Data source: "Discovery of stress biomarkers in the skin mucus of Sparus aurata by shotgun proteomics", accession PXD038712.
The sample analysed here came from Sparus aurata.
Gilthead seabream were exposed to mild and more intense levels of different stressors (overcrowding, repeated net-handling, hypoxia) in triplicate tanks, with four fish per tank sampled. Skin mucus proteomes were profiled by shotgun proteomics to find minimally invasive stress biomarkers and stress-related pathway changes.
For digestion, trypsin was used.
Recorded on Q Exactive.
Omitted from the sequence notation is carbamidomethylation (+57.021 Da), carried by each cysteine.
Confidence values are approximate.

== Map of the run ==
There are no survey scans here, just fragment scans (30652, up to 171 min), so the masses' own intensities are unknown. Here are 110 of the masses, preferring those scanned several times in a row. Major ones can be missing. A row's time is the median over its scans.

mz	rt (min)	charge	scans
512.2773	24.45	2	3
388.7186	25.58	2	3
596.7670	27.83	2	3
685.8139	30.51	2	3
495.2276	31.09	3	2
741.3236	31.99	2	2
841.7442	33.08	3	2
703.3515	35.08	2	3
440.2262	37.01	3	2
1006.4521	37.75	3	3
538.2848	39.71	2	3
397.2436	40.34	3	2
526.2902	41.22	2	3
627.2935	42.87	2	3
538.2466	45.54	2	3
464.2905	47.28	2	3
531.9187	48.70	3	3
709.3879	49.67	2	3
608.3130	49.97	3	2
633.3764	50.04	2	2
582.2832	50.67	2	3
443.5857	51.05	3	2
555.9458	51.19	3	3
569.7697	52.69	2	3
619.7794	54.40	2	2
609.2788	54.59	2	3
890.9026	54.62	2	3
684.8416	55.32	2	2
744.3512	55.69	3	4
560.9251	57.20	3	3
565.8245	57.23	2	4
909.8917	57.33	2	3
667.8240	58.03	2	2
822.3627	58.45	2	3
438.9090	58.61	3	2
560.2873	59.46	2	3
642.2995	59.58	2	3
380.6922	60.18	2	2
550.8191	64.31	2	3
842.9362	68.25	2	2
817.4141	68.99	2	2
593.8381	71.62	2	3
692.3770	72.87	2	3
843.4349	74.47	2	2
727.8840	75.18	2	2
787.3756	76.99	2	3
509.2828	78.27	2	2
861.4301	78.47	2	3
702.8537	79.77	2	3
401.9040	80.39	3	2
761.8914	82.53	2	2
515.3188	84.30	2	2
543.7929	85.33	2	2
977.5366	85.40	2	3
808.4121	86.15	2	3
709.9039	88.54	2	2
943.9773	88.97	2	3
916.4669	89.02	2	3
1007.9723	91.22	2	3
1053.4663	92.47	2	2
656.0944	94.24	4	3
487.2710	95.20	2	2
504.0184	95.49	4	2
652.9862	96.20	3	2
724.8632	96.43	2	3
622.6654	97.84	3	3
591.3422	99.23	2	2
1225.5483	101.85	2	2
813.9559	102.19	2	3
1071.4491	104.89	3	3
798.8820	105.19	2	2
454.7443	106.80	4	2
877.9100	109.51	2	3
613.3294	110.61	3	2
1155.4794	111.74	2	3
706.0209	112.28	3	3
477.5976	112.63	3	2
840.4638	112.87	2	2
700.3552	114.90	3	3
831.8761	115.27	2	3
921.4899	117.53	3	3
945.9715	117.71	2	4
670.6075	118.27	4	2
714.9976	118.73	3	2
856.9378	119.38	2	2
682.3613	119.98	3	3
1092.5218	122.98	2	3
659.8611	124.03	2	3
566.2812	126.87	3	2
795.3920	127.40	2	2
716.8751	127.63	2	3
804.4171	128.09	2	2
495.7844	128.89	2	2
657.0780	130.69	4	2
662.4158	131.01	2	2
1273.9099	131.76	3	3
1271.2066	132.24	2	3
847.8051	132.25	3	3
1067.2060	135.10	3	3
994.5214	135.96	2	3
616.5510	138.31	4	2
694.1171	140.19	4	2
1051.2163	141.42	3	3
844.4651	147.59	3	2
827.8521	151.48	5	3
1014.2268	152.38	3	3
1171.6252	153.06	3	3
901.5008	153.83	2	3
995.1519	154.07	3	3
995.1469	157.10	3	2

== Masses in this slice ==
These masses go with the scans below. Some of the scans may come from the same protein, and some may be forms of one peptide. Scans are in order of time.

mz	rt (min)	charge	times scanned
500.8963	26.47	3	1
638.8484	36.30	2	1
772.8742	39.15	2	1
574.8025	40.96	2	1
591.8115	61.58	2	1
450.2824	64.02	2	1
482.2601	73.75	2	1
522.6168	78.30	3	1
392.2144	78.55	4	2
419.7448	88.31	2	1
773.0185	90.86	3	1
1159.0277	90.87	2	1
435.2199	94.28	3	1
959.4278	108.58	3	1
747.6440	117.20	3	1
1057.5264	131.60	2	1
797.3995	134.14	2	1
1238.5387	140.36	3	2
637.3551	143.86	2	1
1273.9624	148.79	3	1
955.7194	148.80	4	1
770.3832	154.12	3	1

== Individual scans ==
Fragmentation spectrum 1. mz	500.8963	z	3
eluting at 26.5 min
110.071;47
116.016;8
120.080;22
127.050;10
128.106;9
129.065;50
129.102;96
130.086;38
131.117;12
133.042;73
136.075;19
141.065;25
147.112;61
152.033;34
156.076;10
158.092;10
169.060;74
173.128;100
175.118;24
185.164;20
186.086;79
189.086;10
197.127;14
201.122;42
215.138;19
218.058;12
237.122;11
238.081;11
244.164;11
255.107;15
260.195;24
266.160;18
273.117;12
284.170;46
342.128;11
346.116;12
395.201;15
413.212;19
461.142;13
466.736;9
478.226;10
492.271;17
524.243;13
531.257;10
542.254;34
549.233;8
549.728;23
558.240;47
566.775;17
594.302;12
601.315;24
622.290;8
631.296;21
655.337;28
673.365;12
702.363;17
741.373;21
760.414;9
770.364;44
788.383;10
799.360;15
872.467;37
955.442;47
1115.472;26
Peaks accounted for: 147.112 y1 +K, 260.195 y2 +L, 655.337 y5 +EHE, 770.364 y6 +D, 1115.472 y9 +DET, 558.240 y9²⁺, 129.102 y1-H2O, 130.086 y1-NH3, 549.233 y9-H2O²⁺, 549.728 y9-NH3²⁺, 110.071 immonium H
Proposed sequence: KEQDETDEHELK
Estimated probability: 75%
Other contenders: other (25%)

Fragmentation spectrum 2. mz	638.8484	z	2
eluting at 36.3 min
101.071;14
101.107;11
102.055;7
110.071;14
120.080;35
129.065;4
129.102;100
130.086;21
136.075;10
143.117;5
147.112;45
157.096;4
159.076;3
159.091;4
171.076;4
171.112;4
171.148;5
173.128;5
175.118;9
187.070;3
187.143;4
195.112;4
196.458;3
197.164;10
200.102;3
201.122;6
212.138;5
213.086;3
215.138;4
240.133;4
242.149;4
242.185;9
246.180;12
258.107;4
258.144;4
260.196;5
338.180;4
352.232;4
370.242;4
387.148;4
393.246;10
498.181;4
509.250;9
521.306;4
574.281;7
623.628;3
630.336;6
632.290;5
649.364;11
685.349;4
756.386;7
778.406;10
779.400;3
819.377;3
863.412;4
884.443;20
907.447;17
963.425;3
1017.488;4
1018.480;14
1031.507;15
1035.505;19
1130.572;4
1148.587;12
Peaks accounted for: 147.112 y1 +K, 246.180 y2 +V, 393.246 y3 +F, 521.306 y4 +Q, 649.364 y6 +GA, 778.406 y7 +E, 907.447 y8 +E, 1035.505 y9 +Q, 1148.587 y10 +L, 242.185 b2 +KL, 370.242 b3 +Q, 685.349 b6 +EEG, 756.386 b7 +A, 884.443 b8 +Q, 1031.507 b9 +F, 1130.572 b10 +V, 129.102 y1-H2O, 130.086 y1-NH3, 1017.488 y9-H2O, 1018.480 y9-NH3, 509.250 y9-H2O²⁺, 352.232 b3-H2O, 101.107 a1, 630.336 precursor-NH3²⁺, 129.065 int(GA), 159.076 int(EG-CO), 187.070 int(EG), 200.102 int(AQ), 242.149 int(LQ), 258.107 int(QE), 387.148 int(QEE), 101.071 immonium Q, 102.055 immonium E, 120.080 immonium F
Proposed sequence: KLQEEGAQFVK
Estimated probability: 99%

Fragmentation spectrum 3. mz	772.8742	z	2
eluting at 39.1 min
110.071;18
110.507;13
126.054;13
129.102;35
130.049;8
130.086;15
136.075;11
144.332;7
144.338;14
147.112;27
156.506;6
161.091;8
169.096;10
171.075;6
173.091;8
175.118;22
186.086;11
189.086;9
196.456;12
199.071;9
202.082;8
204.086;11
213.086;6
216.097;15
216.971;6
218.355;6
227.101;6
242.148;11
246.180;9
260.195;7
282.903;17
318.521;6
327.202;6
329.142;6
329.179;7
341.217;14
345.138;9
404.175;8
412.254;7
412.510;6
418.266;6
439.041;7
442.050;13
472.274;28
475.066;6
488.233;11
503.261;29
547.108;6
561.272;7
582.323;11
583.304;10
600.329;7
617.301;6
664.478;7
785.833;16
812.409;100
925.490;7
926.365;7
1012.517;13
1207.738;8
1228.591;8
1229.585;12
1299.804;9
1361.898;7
Peaks accounted for: 147.112 y1 +K, 246.180 y2 +V, 472.274 y4 +PE, 600.329 y5 +Q, 812.409 y7 +PD, 925.490 y8 +I, 1012.517 y9 +S, 1228.591 y11 +SE, 189.086 b2 +TS, 404.175 b4 +QS, 129.102 y1-H2O, 130.086 y1-NH3, 582.323 y5-H2O, 583.304 y5-NH3, 171.075 b2-H2O, 161.091 a2, 345.138 int(QSE), 1229.585 y11+i
Proposed sequence: TSQSESIPDQPEVK
Estimated probability: 99%

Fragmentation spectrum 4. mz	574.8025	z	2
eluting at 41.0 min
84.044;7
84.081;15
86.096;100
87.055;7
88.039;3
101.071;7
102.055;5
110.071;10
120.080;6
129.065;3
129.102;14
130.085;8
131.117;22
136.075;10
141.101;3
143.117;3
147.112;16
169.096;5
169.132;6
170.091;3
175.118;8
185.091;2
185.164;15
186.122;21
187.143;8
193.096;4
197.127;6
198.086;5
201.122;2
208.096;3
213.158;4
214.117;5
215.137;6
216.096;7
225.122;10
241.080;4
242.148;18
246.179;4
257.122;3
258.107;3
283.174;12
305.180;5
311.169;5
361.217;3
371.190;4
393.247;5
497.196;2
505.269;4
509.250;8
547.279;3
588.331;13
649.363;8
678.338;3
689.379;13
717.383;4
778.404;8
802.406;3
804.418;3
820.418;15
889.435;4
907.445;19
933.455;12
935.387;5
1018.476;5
Relative to scan 2, this peptide measures about 128.09 Da lighter. Shared peaks include scan 2's y1, y2, y3, y6, y7 and y8. Shifted by that mass: scan 2's b3 to 242.148 (b2 here).
Peaks accounted for: 147.112 y1 +K, 246.179 y2 +V, 393.247 y3 +F, 649.363 y6 +GAQ, 778.404 y7 +E, 907.445 y8 +E, 242.148 b2 +LQ, 371.190 b3 +E, 129.102 y1-H2O, 130.085 y1-NH3, 889.435 y8-H2O, 1018.476 y9-NH3, 509.250 y9-H2O²⁺, 225.122 b2-NH3, 129.065 int(GA), 257.122 int(GAQ), 258.107 int(QE), 84.044 immonium E-H2O, 84.081 immonium K-NH3, 86.096 immonium L/I, 101.071 immonium Q, 102.055 immonium E, 120.080 immonium F
Proposed sequence: LQEEGAQFVK
Estimated probability: 99%

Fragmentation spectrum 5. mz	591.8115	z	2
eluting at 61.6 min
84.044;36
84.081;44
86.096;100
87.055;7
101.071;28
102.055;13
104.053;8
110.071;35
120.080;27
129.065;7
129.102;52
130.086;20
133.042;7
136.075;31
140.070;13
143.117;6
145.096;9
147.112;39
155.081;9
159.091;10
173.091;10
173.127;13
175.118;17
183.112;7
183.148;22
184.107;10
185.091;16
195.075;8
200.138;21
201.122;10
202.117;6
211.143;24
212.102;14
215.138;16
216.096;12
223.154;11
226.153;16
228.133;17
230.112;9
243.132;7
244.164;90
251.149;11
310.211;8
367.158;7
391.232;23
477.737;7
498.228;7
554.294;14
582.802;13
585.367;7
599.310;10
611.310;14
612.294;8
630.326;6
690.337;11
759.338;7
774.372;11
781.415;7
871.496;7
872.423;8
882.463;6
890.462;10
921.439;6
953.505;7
Peaks accounted for: 147.112 y1 +K, 244.164 y2 +P, 391.232 y3 +F, 554.294 y4 +Y, 781.415 y6 +NI, 882.463 y7 +T, 953.505 y8 +A, 230.112 b2 +QT, 129.102 y1-H2O, 130.086 y1-NH3, 226.153 y2-H2O, 212.102 b2-H2O, 498.228 b5-H2O, 611.310 b6-H2O, 612.294 b6-NH3, 774.372 b7-H2O, 921.439 b8-H2O, 101.071 a1, 202.117 a2, 582.802 precursor-H2O²⁺, 145.096 int(TA-CO), 155.081 int(TA-H2O), 173.091 int(TA), 200.138 int(NI-CO), 216.096 int(TN), 228.133 int(NI), 84.044 immonium Q-NH3, 84.081 immonium K-NH3, 86.096 immonium L/I, 87.055 immonium N, 120.080 immonium F, 136.075 immonium Y
Proposed sequence: QTATNIYFPK
Estimated probability: 99%

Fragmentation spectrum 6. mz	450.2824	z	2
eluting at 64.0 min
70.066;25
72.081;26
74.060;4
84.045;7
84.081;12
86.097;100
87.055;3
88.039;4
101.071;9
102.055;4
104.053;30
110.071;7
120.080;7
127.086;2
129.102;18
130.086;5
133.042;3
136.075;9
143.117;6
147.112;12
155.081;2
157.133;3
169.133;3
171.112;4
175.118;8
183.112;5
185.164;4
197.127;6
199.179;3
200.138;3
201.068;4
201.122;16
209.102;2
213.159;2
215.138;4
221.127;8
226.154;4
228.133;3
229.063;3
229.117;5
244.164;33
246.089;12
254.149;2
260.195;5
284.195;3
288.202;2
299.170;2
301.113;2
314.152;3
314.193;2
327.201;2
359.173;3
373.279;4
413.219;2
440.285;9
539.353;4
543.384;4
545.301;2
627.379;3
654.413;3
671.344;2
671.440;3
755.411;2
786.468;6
Peaks accounted for: 147.112 y1 +K, 260.195 y2 +L, 373.279 y3 +L, 543.384 y5 +GI, 671.440 y6 +Q, 786.468 y7 +D, 229.117 b2 +LD, 129.102 y1-H2O, 130.086 y1-NH3, 654.413 y6-NH3, 201.122 a2, 284.195 int(GIL), 299.170 int(QGI), 301.113 int(DQG), 84.045 immonium Q-NH3, 84.081 immonium K-NH3, 86.097 immonium L/I, 88.039 immonium D, 101.071 immonium Q
Proposed sequence: LDQGILLK
Estimated probability: 99%

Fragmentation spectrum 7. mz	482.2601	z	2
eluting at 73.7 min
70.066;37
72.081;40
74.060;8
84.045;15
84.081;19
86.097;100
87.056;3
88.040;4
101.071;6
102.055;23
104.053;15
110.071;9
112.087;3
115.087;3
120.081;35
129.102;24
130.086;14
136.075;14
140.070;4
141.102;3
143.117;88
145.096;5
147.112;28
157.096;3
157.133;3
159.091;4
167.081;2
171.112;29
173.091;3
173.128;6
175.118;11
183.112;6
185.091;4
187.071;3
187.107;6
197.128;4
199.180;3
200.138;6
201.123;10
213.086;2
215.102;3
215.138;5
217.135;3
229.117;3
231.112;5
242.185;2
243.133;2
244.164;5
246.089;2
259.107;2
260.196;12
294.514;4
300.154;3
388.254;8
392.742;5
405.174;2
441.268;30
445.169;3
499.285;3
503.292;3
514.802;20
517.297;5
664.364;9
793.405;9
Peaks accounted for: 147.112 y1 +K, 260.196 y2 +L, 388.254 y4 +GA, 517.297 y5 +E, 664.364 y6 +F, 793.405 y7 +E, 171.112 b2 +GL, 300.154 b3 +E, 129.102 y1-H2O, 130.086 y1-NH3, 242.185 y2-H2O, 499.285 y5-H2O, 143.117 a2, 187.071 int(EG), 215.138 int(LE-CO), 243.133 int(LE), 405.174 int(FEGA), 84.045 immonium E-H2O, 84.081 immonium K-NH3, 86.097 immonium L/I, 102.055 immonium E, 120.081 immonium F
Proposed sequence: GLEFEGALK
Estimated probability: 99%

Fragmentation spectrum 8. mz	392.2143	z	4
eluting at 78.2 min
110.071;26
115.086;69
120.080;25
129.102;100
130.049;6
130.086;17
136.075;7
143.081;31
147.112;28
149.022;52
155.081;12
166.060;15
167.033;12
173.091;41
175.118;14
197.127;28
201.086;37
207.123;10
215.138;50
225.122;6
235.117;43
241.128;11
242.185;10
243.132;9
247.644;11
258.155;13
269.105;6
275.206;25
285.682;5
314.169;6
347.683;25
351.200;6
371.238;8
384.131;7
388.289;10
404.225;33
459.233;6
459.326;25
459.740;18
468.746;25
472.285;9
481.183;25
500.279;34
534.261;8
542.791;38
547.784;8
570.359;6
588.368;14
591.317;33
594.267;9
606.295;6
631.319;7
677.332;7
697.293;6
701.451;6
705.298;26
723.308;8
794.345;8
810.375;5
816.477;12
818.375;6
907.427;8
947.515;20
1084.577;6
Peaks accounted for: 147.112 y1 +K, 275.206 y2 +K, 388.289 y3 +L, 459.326 y4 +A, 588.368 y5 +E, 701.451 y6 +I, 816.477 y7 +D, 947.515 y8 +M, 1084.577 y9 +H, 542.791 y9²⁺, 591.317 y10²⁺ +P, 143.081 b2 +AA, 129.102 y1-H2O, 130.086 y1-NH3, 570.359 y5-H2O, 285.682 y5-H2O²⁺, 115.086 a2, 314.169 int(AEL), 384.131 int(HMD), 481.183 int(PHMD), 594.267 int(PHMDI), 723.308 int(PHMDIE), 110.071 immonium H
Proposed sequence: AAELPHMDIEALKK
Estimated probability: 99%

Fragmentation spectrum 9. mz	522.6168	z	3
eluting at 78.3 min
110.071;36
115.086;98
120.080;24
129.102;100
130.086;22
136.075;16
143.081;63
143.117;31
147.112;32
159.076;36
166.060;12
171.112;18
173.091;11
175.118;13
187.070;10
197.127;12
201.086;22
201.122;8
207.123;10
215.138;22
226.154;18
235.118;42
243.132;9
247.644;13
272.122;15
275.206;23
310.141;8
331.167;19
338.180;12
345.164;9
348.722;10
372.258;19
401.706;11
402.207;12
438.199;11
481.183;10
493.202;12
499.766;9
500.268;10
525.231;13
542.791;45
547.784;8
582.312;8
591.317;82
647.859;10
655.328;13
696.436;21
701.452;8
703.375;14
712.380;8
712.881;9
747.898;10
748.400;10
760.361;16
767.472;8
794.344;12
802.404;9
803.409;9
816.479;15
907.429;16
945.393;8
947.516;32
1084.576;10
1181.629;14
The same neutral mass as scan 8, at another charge and at about the same time. Recurring here: that scan's y1, y2, y6, y7, y8, y9, y9²⁺ and y10²⁺.
Peaks accounted for: 147.112 y1 +K, 275.206 y2 +K, 701.452 y6, 816.479 y7 +D, 947.516 y8 +M, 1084.576 y9 +H, 542.791 y9²⁺, 1181.629 y10 +P, 591.317 y10²⁺, 647.859 y11²⁺ +L, 712.380 y12²⁺ +E, 747.898 y13²⁺ +A, 143.081 b2 +AA, 272.122 b3 +E, 129.102 y1-H2O, 130.086 y1-NH3, 582.312 y10-H2O²⁺, 703.375 y12-H2O²⁺, 115.086 a2, 173.091 int(AE-CO), 201.086 int(AE), 207.123 int(PH-CO), 215.138 int(EL-CO), 235.118 int(PH), 243.132 int(EL), 481.183 int(PHMD), 110.071 immonium H, 712.881 y12²⁺+i, 748.400 y13²⁺+i
Proposed sequence: AAELPHMDIEALKK
Estimated probability: 99%

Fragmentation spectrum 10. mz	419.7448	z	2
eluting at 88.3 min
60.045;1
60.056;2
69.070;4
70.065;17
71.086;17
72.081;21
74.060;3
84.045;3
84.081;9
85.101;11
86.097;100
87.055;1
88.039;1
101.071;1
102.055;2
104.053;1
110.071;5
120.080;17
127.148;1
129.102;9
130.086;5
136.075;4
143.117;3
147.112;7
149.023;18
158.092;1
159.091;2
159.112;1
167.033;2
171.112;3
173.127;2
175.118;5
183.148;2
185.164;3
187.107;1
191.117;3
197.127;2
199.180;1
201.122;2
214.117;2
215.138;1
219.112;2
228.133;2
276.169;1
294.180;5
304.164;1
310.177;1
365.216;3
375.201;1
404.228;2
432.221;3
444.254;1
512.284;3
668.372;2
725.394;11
Peaks accounted for: 147.112 y1 +K, 294.180 y2 +F, 365.216 y3 +A, 512.284 y4 +F, 668.372 y6 +GV, 725.394 y7 +G, 171.112 b2 +IG, 228.133 b3 +G, 129.102 y1-H2O, 130.086 y1-NH3, 276.169 y2-H2O, 143.117 a2, 191.117 int(FA-CO), 214.117 int(GGV), 219.112 int(FA), 304.164 int(GVF), 375.201 int(GVFA), 72.081 immonium V, 84.081 immonium K-NH3, 86.097 immonium L/I, 120.080 immonium F
Proposed sequence: IGGVFAFK
Estimated probability: 99%

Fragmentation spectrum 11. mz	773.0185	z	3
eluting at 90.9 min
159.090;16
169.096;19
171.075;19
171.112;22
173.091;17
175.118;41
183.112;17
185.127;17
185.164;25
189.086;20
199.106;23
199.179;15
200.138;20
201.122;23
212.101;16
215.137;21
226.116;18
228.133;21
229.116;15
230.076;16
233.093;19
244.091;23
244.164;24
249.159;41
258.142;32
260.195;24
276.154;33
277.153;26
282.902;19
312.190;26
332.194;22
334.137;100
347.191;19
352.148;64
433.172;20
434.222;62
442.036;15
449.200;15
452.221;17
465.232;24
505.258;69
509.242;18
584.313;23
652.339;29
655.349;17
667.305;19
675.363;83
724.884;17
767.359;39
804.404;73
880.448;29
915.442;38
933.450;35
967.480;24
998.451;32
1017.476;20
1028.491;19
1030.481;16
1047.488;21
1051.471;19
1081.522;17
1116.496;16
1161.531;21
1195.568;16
Peaks accounted for: 276.154 y2 +EK, 347.191 y3 +A, 434.222 y4 +S, 505.258 y5 +A, 675.363 y7 +GL, 804.404 y8 +E, 933.450 y9 +E, 1047.488 y10 +N, 1161.531 y11 +N, 189.086 b2 +TS, 352.148 b3 +Y, 465.232 b4 +I, 258.142 y2-H2O, 915.442 y9-H2O, 171.075 b2-H2O, 334.137 b3-H2O, 667.305 b6-H2O, 171.112 int(GI), 185.127 int(LA), 201.122 int(ID-CO), 229.116 int(ID), 230.076 int(DN), 244.091 int(NE), 249.159 int(YI-CO), 277.153 int(YI), 449.200 int(YGID)
Proposed sequence: TSYIYGIDNENNEEGLASAEK
Estimated probability: 99%

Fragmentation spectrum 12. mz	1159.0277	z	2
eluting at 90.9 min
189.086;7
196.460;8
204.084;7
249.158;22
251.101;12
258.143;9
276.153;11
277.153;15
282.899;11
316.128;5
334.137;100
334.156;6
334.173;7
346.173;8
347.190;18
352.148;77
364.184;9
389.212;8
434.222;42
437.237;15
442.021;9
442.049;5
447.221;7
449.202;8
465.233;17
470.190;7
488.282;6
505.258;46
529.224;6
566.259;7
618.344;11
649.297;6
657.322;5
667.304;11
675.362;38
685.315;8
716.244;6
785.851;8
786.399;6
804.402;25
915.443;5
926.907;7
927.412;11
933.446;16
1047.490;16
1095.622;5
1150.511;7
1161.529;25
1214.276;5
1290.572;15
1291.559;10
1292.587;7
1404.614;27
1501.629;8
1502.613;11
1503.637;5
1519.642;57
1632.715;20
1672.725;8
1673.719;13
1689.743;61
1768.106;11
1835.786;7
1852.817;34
The same neutral mass as scan 11, at another charge and at about the same time. Recurring here: that scan's y3, y4, y5, y7, y8, y9, y10 and y11.
Peaks accounted for: 276.153 y2 +EK, 347.190 y3 +A, 434.222 y4 +S, 505.258 y5 +A, 618.344 y6 +L, 675.362 y7 +G, 804.402 y8 +E, 933.446 y9 +E, 1047.490 y10 +N, 1161.529 y11 +N, 1290.572 y12 +E, 1404.614 y13 +N, 1519.642 y14 +D, 1632.715 y15 +I, 1689.743 y16 +G, 1852.817 y17 +Y, 926.907 y17²⁺, 189.086 b2 +TS, 352.148 b3 +Y, 465.233 b4 +I, 685.315 b6 +YG, 258.143 y2-H2O, 786.399 y8-H2O, 915.443 y9-H2O, 1501.629 y14-H2O, 1502.613 y14-NH3, 1672.725 y16-NH3, 1835.786 y17-NH3, 334.137 b3-H2O, 447.221 b4-H2O, 667.304 b6-H2O, 437.237 a4, 657.322 a6, 1150.511 precursor-NH3²⁺, 249.158 int(YI-CO), 251.101 int(SY), 277.153 int(YI), 334.173 int(IYG), 346.173 int(SYI-H2O), 364.184 int(SYI), 449.202 int(YGID), 927.412 y17²⁺+i, 1673.719 y16-NH3+i
Proposed sequence: TSYIYGIDNENNEEGLASAEK
Estimated probability: 99%

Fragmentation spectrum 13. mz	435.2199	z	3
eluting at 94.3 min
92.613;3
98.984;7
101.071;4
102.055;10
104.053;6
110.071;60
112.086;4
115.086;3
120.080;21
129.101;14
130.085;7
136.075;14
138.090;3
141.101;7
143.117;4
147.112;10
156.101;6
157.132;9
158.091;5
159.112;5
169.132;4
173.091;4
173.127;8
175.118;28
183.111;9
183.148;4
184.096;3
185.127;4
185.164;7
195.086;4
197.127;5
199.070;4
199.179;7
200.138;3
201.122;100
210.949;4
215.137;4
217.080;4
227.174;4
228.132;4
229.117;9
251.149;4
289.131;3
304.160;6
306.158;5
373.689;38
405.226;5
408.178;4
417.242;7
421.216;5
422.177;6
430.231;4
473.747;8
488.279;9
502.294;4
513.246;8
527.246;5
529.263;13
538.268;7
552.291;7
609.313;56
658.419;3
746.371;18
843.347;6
Peaks accounted for: 175.118 y1 +R, 306.158 y2 +M, 405.226 y3 +V, 552.291 y4 +F, 609.313 y5 +G, 746.371 y6 +H, 373.689 y6²⁺, 430.231 y7²⁺ +L, 473.747 y8²⁺ +S, 538.268 y9²⁺ +E, 229.117 b2 +DL, 158.091 y1-NH3, 289.131 y2-NH3, 529.263 y9-H2O²⁺, 201.122 a2, 195.086 int(HG), 199.070 int(ES-H2O), 217.080 int(ES), 251.149 int(LH), 102.055 immonium E, 104.053 immonium M, 110.071 immonium H, 112.086 immonium R-NH3, 120.080 immonium F
Proposed sequence: DLESLHGFVMR
Estimated probability: 99%

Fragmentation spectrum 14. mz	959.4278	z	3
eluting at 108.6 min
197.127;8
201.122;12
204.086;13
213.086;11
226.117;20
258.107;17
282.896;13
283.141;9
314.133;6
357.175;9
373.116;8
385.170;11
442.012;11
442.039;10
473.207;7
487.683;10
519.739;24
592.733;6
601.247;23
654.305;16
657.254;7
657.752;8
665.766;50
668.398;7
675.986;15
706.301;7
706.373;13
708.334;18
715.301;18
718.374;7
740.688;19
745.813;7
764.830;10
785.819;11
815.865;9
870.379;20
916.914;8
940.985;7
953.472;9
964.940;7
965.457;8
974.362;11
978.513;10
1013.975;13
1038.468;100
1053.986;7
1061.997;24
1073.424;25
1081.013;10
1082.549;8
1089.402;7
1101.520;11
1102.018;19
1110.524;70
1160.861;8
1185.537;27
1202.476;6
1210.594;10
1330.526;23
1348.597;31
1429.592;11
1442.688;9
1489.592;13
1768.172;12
Peaks accounted for: 654.305 y6, 385.170 y7²⁺ +D, 870.379 y8 +T, 1038.468 y10 +PA, 519.739 y10²⁺, 1185.537 y11 +F, 1348.597 y12 +Y, 473.207 b4, 974.362 b8, 487.683 b8²⁺, 1073.424 b9 +V, 601.247 b10²⁺ +Q, 1330.526 b11 +E, 665.766 b11²⁺, 1429.592 b12 +V, 715.301 b12²⁺, 764.830 b13²⁺ +V, 592.733 b10-NH3²⁺, 657.254 b11-NH3²⁺, 706.301 b12-H2O²⁺, 258.107 int(QE), 357.175 int(EVQ), 373.116 int(PCD), 657.752 b11-NH3²⁺+i
Proposed sequence: NSDRPCDEVQEVVYFPATDYSAGEK
Estimated probability: 99%

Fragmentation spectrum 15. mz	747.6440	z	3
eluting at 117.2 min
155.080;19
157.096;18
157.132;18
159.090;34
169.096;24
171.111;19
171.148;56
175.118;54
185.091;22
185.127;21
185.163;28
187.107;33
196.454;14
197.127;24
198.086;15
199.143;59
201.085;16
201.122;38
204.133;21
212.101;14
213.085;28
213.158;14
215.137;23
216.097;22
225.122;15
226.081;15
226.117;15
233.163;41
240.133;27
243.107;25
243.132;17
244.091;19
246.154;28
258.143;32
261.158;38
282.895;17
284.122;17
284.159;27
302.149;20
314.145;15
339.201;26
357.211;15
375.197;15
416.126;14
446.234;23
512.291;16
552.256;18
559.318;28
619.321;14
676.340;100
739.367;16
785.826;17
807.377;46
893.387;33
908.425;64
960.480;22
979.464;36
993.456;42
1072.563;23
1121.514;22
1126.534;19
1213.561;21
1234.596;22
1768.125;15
Peaks accounted for: 175.118 y1 +R, 246.154 y2 +A, 375.197 y3 +E, 619.321 y5 +ML, 676.340 y6 +G, 807.377 y7 +M, 908.425 y8 +T, 979.464 y9 +A, 1126.534 y10 +F, 1213.561 y11 +S, 243.107 b2 +NQ, 314.145 b3 +A, 226.081 b2-NH3, 302.149 int(GML)
Proposed sequence: NQASCGSCYSFATMGMLEAR
Estimated probability: 99%

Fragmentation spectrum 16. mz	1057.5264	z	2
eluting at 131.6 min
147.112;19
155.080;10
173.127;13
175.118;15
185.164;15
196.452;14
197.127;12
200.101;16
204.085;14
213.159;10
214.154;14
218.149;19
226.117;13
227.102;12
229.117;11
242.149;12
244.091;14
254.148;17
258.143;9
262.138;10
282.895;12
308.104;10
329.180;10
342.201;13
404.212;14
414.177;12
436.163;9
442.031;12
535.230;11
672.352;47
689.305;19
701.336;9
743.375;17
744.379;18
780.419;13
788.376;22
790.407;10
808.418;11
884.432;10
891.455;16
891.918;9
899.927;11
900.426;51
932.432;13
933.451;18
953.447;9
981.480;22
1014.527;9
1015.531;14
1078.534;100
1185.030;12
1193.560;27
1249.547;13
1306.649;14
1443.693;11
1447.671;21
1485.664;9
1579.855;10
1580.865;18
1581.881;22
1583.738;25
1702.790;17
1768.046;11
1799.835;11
Peaks accounted for: 147.112 y1 +K, 218.149 y2 +A, 404.212 y4 +AD, 1193.560 y12, 1306.649 y13 +I, 1443.693 y14 +H, 213.159 b2 +IV, 342.201 b3 +E, 808.418 b7, 891.455 b17²⁺, 790.407 b7-H2O, 185.164 a2, 780.419 a7
Proposed sequence: IVEIDTHIGCAMSGLIADAK
Estimated probability: 90%

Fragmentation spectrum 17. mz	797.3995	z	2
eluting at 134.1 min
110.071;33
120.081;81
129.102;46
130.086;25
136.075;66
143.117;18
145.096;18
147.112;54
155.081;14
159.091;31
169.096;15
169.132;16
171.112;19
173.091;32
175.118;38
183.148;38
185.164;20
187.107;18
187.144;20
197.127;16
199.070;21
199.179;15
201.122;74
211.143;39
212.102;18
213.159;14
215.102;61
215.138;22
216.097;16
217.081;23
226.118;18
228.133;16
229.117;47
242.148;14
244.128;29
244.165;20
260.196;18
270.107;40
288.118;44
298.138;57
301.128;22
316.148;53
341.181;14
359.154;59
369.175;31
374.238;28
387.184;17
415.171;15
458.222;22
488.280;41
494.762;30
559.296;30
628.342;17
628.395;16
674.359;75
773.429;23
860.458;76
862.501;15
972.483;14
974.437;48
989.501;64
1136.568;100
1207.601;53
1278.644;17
Peaks accounted for: 147.112 y1 +K, 260.196 y2 +I, 374.238 y3 +N, 488.280 y4 +N, 674.359 y5 +W, 773.429 y6 +V, 860.458 y7 +S, 989.501 y8 +E, 1136.568 y9 +F, 1207.601 y10 +A, 1278.644 y11 +A, 215.102 b2 +VD, 316.148 b3 +T, 387.184 b4 +A, 458.222 b5 +A, 129.102 y1-H2O, 130.086 y1-NH3, 972.483 y8-NH3, 298.138 b3-H2O, 369.175 b4-H2O, 187.107 a2, 145.096 int(TA-CO), 155.081 int(TA-H2O), 173.091 int(TA), 199.070 int(DT-H2O), 217.081 int(DT), 226.118 int(TAA-H2O), 228.133 int(NI), 244.128 int(TAA), 270.107 int(DTA-H2O), 288.118 int(DTA), 301.128 int(WN), 359.154 int(DTAA), 415.171 int(WNN), 120.081 immonium F, 159.091 immonium W
Proposed sequence: VDTAAFESVWNNIK
Estimated probability: 99%

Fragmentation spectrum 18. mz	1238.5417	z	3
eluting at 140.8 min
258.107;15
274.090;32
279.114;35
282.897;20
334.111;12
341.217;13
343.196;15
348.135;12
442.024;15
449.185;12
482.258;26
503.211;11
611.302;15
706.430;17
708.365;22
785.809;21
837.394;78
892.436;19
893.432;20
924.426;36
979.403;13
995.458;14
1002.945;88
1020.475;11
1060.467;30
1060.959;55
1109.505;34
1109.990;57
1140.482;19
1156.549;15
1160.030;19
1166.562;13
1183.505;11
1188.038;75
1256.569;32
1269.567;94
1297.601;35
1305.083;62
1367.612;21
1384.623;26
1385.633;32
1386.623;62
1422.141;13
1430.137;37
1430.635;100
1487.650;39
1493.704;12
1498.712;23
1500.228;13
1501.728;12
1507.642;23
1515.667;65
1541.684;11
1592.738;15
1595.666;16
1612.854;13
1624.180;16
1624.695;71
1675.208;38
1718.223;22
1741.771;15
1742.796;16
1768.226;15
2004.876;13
Peaks accounted for: 708.365 y6, 837.394 y7 +E, 1166.562 y10 +TVE, 1297.601 y11 +M, 1541.684 y13 +ED, 2004.876 y17, 1002.945 y17²⁺, 1060.467 y18²⁺ +D, 1109.990 y19²⁺ +V, 1188.038 y21²⁺ +GV, 1269.567 y22²⁺ +Y, 1305.083 y23²⁺ +A, 1386.623 y24²⁺ +Y, 1430.137 y25²⁺ +S, 1515.667 y27²⁺ +GN, 1595.666 y28²⁺ +C, 1624.180 y29²⁺ +G, 1718.223 y31²⁺ +ST, 279.114 b2 +MF, 348.135 b3-H2O, 449.185 b4-H2O, 1060.959 y18²⁺+i, 1430.635 y25²⁺+i
Proposed sequence: MFSTGCGNSYAYGVVDSGYREDMTVEEAYELGR
Estimated probability: 90%

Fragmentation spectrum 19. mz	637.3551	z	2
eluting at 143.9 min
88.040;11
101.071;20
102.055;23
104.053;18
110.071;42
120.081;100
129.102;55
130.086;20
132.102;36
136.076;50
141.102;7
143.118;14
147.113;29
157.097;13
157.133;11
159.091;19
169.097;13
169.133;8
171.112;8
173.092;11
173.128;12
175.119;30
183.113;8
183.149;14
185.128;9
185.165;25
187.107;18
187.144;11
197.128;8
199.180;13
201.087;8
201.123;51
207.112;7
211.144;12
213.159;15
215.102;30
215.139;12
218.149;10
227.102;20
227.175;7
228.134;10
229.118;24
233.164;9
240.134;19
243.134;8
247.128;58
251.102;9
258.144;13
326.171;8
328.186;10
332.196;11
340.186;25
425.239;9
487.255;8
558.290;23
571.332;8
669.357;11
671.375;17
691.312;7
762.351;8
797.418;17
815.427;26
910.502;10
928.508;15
Peaks accounted for: 132.102 y1 +I, 247.128 y2 +D, 258.144 b2 +EK, 815.427 b7, 928.508 b8 +I, 229.118 y2-H2O, 328.186 y3-H2O, 240.134 b2-H2O, 797.418 b7-H2O, 910.502 b8-H2O, 102.055 a1, 332.196 int(IFA), 340.186 int(PEI), 487.255 int(PEIF), 558.290 int(PEIFA), 671.375 int(PEIFAI), 88.040 immonium D, 120.081 immonium F
Proposed sequence: EKPEIFAIVDI
Estimated probability: 99%

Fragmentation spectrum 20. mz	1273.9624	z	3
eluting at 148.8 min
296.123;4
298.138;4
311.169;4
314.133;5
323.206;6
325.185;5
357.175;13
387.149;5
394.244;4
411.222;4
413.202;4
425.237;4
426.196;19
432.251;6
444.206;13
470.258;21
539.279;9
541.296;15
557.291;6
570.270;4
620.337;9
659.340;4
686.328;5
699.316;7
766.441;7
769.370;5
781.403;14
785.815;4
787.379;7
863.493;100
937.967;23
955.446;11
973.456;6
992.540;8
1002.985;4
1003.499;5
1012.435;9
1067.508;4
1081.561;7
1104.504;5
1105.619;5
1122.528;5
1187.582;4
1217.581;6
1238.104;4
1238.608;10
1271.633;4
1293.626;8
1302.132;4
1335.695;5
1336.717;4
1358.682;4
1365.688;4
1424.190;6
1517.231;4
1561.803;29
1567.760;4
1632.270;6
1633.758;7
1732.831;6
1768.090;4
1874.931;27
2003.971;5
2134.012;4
Peaks accounted for: 470.258 y4, 541.296 y5 +A, 766.441 y7 +PK, 863.493 y8 +P, 432.251 y8²⁺, 992.540 y9 +E, 1105.619 y10 +L, 1335.695 y12 +TE, 1561.803 y14 +PE, 781.403 y14²⁺, 1874.931 y17 +PSE, 937.967 y17²⁺, 2003.971 y18 +E, 1187.582 y21²⁺ +LQE, 1238.104 y22²⁺ +T, 1302.132 y23²⁺ +Q, 1358.682 y24²⁺ +L, 1424.190 y25²⁺ +M, 1517.231 y26²⁺ +W, 1567.760 y27²⁺ +T, 1632.270 y28²⁺ +E, 357.175 b3 +DLQ, 444.206 b4 +S, 557.291 b5 +L, 686.328 b6 +E, 787.379 b7 +T, 973.456 b8 +W, 1104.504 b9 +M, 1217.581 b10 +L, 1122.528 y20-NH3²⁺, 1293.626 y23-NH3²⁺, 426.196 b4-H2O, 539.279 b5-H2O, 769.370 b7-H2O, 955.446 b8-H2O, 296.123 int(EPS-H2O), 298.138 int(APE), 314.133 int(EPS), 323.206 int(PPK), 387.149 int(QEE), 394.244 int(PPKA), 570.270 int(PETEL), 620.337 int(PPKAPE), 699.316 int(PETELE), 1238.608 y22²⁺+i
Proposed sequence: DLQSLETWMLQTLQEEPSEPETELEPPKAPEPK
Estimated probability: 90%

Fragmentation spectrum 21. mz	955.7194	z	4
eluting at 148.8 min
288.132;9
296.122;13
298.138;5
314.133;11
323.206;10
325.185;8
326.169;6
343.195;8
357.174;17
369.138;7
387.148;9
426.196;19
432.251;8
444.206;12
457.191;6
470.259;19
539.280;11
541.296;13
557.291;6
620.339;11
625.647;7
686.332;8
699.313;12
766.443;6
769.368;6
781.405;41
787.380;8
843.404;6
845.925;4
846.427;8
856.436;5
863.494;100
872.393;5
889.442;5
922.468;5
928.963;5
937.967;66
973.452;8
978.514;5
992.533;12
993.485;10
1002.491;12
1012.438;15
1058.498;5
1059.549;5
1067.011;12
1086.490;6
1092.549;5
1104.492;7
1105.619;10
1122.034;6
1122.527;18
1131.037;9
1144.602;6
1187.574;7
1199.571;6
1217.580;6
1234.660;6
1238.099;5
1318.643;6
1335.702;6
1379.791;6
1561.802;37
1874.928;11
The same neutral mass as scan 20, in a different charge state and at about the same time. Recurring here: that scan's y10, y12, y14, y14²⁺, y17, y17²⁺, y21²⁺ and y22²⁺.
Peaks accounted for: 470.259 y4, 541.296 y5 +A, 766.443 y7 +PK, 863.494 y8 +P, 432.251 y8²⁺, 992.533 y9 +E, 1105.619 y10 +L, 1234.660 y11 +E, 1335.702 y12 +T, 1561.802 y14 +PE, 781.405 y14²⁺, 845.925 y15²⁺ +E, 889.442 y16²⁺ +S, 1874.928 y17 +P, 937.967 y17²⁺, 625.647 y17³⁺, 1002.491 y18²⁺ +E, 1067.011 y19²⁺ +E, 1131.037 y20²⁺ +Q, 1187.574 y21²⁺ +L, 1238.099 y22²⁺ +T, 357.174 b3 +DLQ, 444.206 b4 +S, 557.291 b5 +L, 686.332 b6 +E, 787.380 b7 +T, 973.452 b8 +W, 1104.492 b9 +M, 1217.580 b10 +L, 928.963 y17-H2O²⁺, 993.485 y18-H2O²⁺, 1058.498 y19-NH3²⁺, 1122.034 y20-H2O²⁺, 1122.527 y20-NH3²⁺, 426.196 b4-H2O, 539.280 b5-H2O, 769.368 b7-H2O, 1086.490 b9-H2O, 1199.571 b10-H2O, 288.132 int(TW), 296.122 int(EPS-H2O), 298.138 int(APE), 314.133 int(EPS), 323.206 int(PPK), 325.185 int(LQT-H2O), 343.195 int(LQT), 369.138 int(QEE-H2O), 387.148 int(QEE), 457.191 int(EPET), 620.339 int(PPKAPE), 699.313 int(PETELE), 846.427 y15²⁺+i
Proposed sequence: DLQSLETWMLQTLQEEPSEPETELEPPKAPEPK
Estimated probability: 99%

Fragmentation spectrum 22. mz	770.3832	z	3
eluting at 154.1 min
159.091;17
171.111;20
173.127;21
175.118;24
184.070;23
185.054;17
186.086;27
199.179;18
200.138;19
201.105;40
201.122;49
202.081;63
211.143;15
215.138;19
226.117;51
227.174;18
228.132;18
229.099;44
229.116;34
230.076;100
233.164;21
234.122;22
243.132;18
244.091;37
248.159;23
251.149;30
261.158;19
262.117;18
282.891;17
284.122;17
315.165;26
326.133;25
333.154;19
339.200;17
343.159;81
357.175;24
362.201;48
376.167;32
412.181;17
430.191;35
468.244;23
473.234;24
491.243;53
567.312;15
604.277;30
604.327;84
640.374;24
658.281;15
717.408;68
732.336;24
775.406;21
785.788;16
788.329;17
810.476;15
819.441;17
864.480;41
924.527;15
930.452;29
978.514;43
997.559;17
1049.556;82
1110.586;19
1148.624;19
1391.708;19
Peaks accounted for: 248.159 y2 +TK, 362.201 y3 +N, 491.243 y4 +E, 604.327 y5 +I, 717.408 y6 +I, 864.480 y7 +F, 978.514 y8 +N, 1049.556 y9 +A, 1148.624 y10 +V, 1391.708 y12 +DQ, 230.076 b2 +ND, 343.159 b3 +L, 430.191 b4 +S, 658.281 b6 +PM, 473.234 y4-H2O, 326.133 b3-NH3, 412.181 b4-H2O, 788.329 b7-NH3, 202.081 a2, 315.165 a3, 171.111 int(VA), 173.127 int(LS-CO), 186.086 int(AN), 199.179 int(II-CO), 200.138 int(QV-CO), 201.105 int(PM-CO), 201.122 int(LS), 215.138 int(IE-CO), 227.174 int(II), 228.132 int(QV), 229.099 int(PM), 229.116 int(DL), 233.164 int(FL-CO), 234.122 int(NF-CO), 243.132 int(IE), 244.091 int(DQ), 261.158 int(FL), 262.117 int(NF), 333.154 int(ANF), 357.175 int(LDQ), 376.167 int(PMF), 604.277 int(PMFLD), 732.336 int(PMFLDQ)
Proposed sequence: NDLSPMFLDQVANFIIENTK
Estimated probability: 90%

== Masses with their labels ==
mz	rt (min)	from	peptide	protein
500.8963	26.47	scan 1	KEQDETDEHELK (uncertain)	Zinc finger protein 462-like (A0A671UHS9), if the peptide is right
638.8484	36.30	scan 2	KLQEEGAQFVK	PODN
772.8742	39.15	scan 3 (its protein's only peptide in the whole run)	TSQSESIPDQPEVK	tbc1d10c (rests on one peptide)
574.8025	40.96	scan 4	LQEEGAQFVK	PODN
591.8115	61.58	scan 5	QTATNIYFPK	PLAA
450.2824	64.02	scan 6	LDQGILLK	hk2
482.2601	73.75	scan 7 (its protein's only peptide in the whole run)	GLEFEGALK	DPP9 (rests on one peptide)
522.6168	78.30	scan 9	AAELPHMDIEALKK	RPL10A
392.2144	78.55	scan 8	AAELPHMDIEALKK	RPL10A
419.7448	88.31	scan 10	IGGVFAFK	PODN
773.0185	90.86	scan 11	TSYIYGIDNENNEEGLASAEK	hk2
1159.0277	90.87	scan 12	TSYIYGIDNENNEEGLASAEK	hk2
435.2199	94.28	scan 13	DLESLHGFVMR	TXNDC5
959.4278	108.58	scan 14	NSDRPCDEVQEVVYFPATDYSAGEK	SCRN3
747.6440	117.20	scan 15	NQASCGSCYSFATMGMLEAR	CTSC
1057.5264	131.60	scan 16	IVEIDTHIGCAMSGLIADAK	PSMA5
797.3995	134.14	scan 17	VDTAAFESVWNNIK	PRKCSH
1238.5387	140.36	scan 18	MFSTGCGNSYAYGVVDSGYREDMTVEEAYELGR	PSMB8
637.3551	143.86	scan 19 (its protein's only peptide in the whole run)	EKPEIFAIVDI	ZBTB8OS (rests on one peptide)
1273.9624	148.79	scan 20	DLQSLETWMLQTLQEEPSEPETELEPPKAPEPK	TXNDC5
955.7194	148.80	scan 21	DLQSLETWMLQTLQEEPSEPETELEPPKAPEPK	TXNDC5
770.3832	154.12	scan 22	NDLSPMFLDQVANFIIENTK	PLAA

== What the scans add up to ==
- Scans 2, 4 and 10: 3 peptides of Podocan (PODN, A0A671UXV7). These scans cover residues 35-45 and 47-54 of its 139 residues.
- Scans 5 and 22: 2 peptides of Phospholipase A2-activating protein (PLAA, A0A671YXC1). These scans cover residues 436-455 and 529-538 of its 799 residues.
- Scans 6, 11 and 12: 2 peptides of Hexokinase-2 (hk2, A0A671Y8X4). These scans cover residues 336-356 and 613-620 of its 920 residues.
- Scans 13, 20 and 21: 2 peptides of Thioredoxin domain-containing protein 5 (TXNDC5, A0A671VP65). These scans cover residues 131-163 and 396-406 of its 412 residues.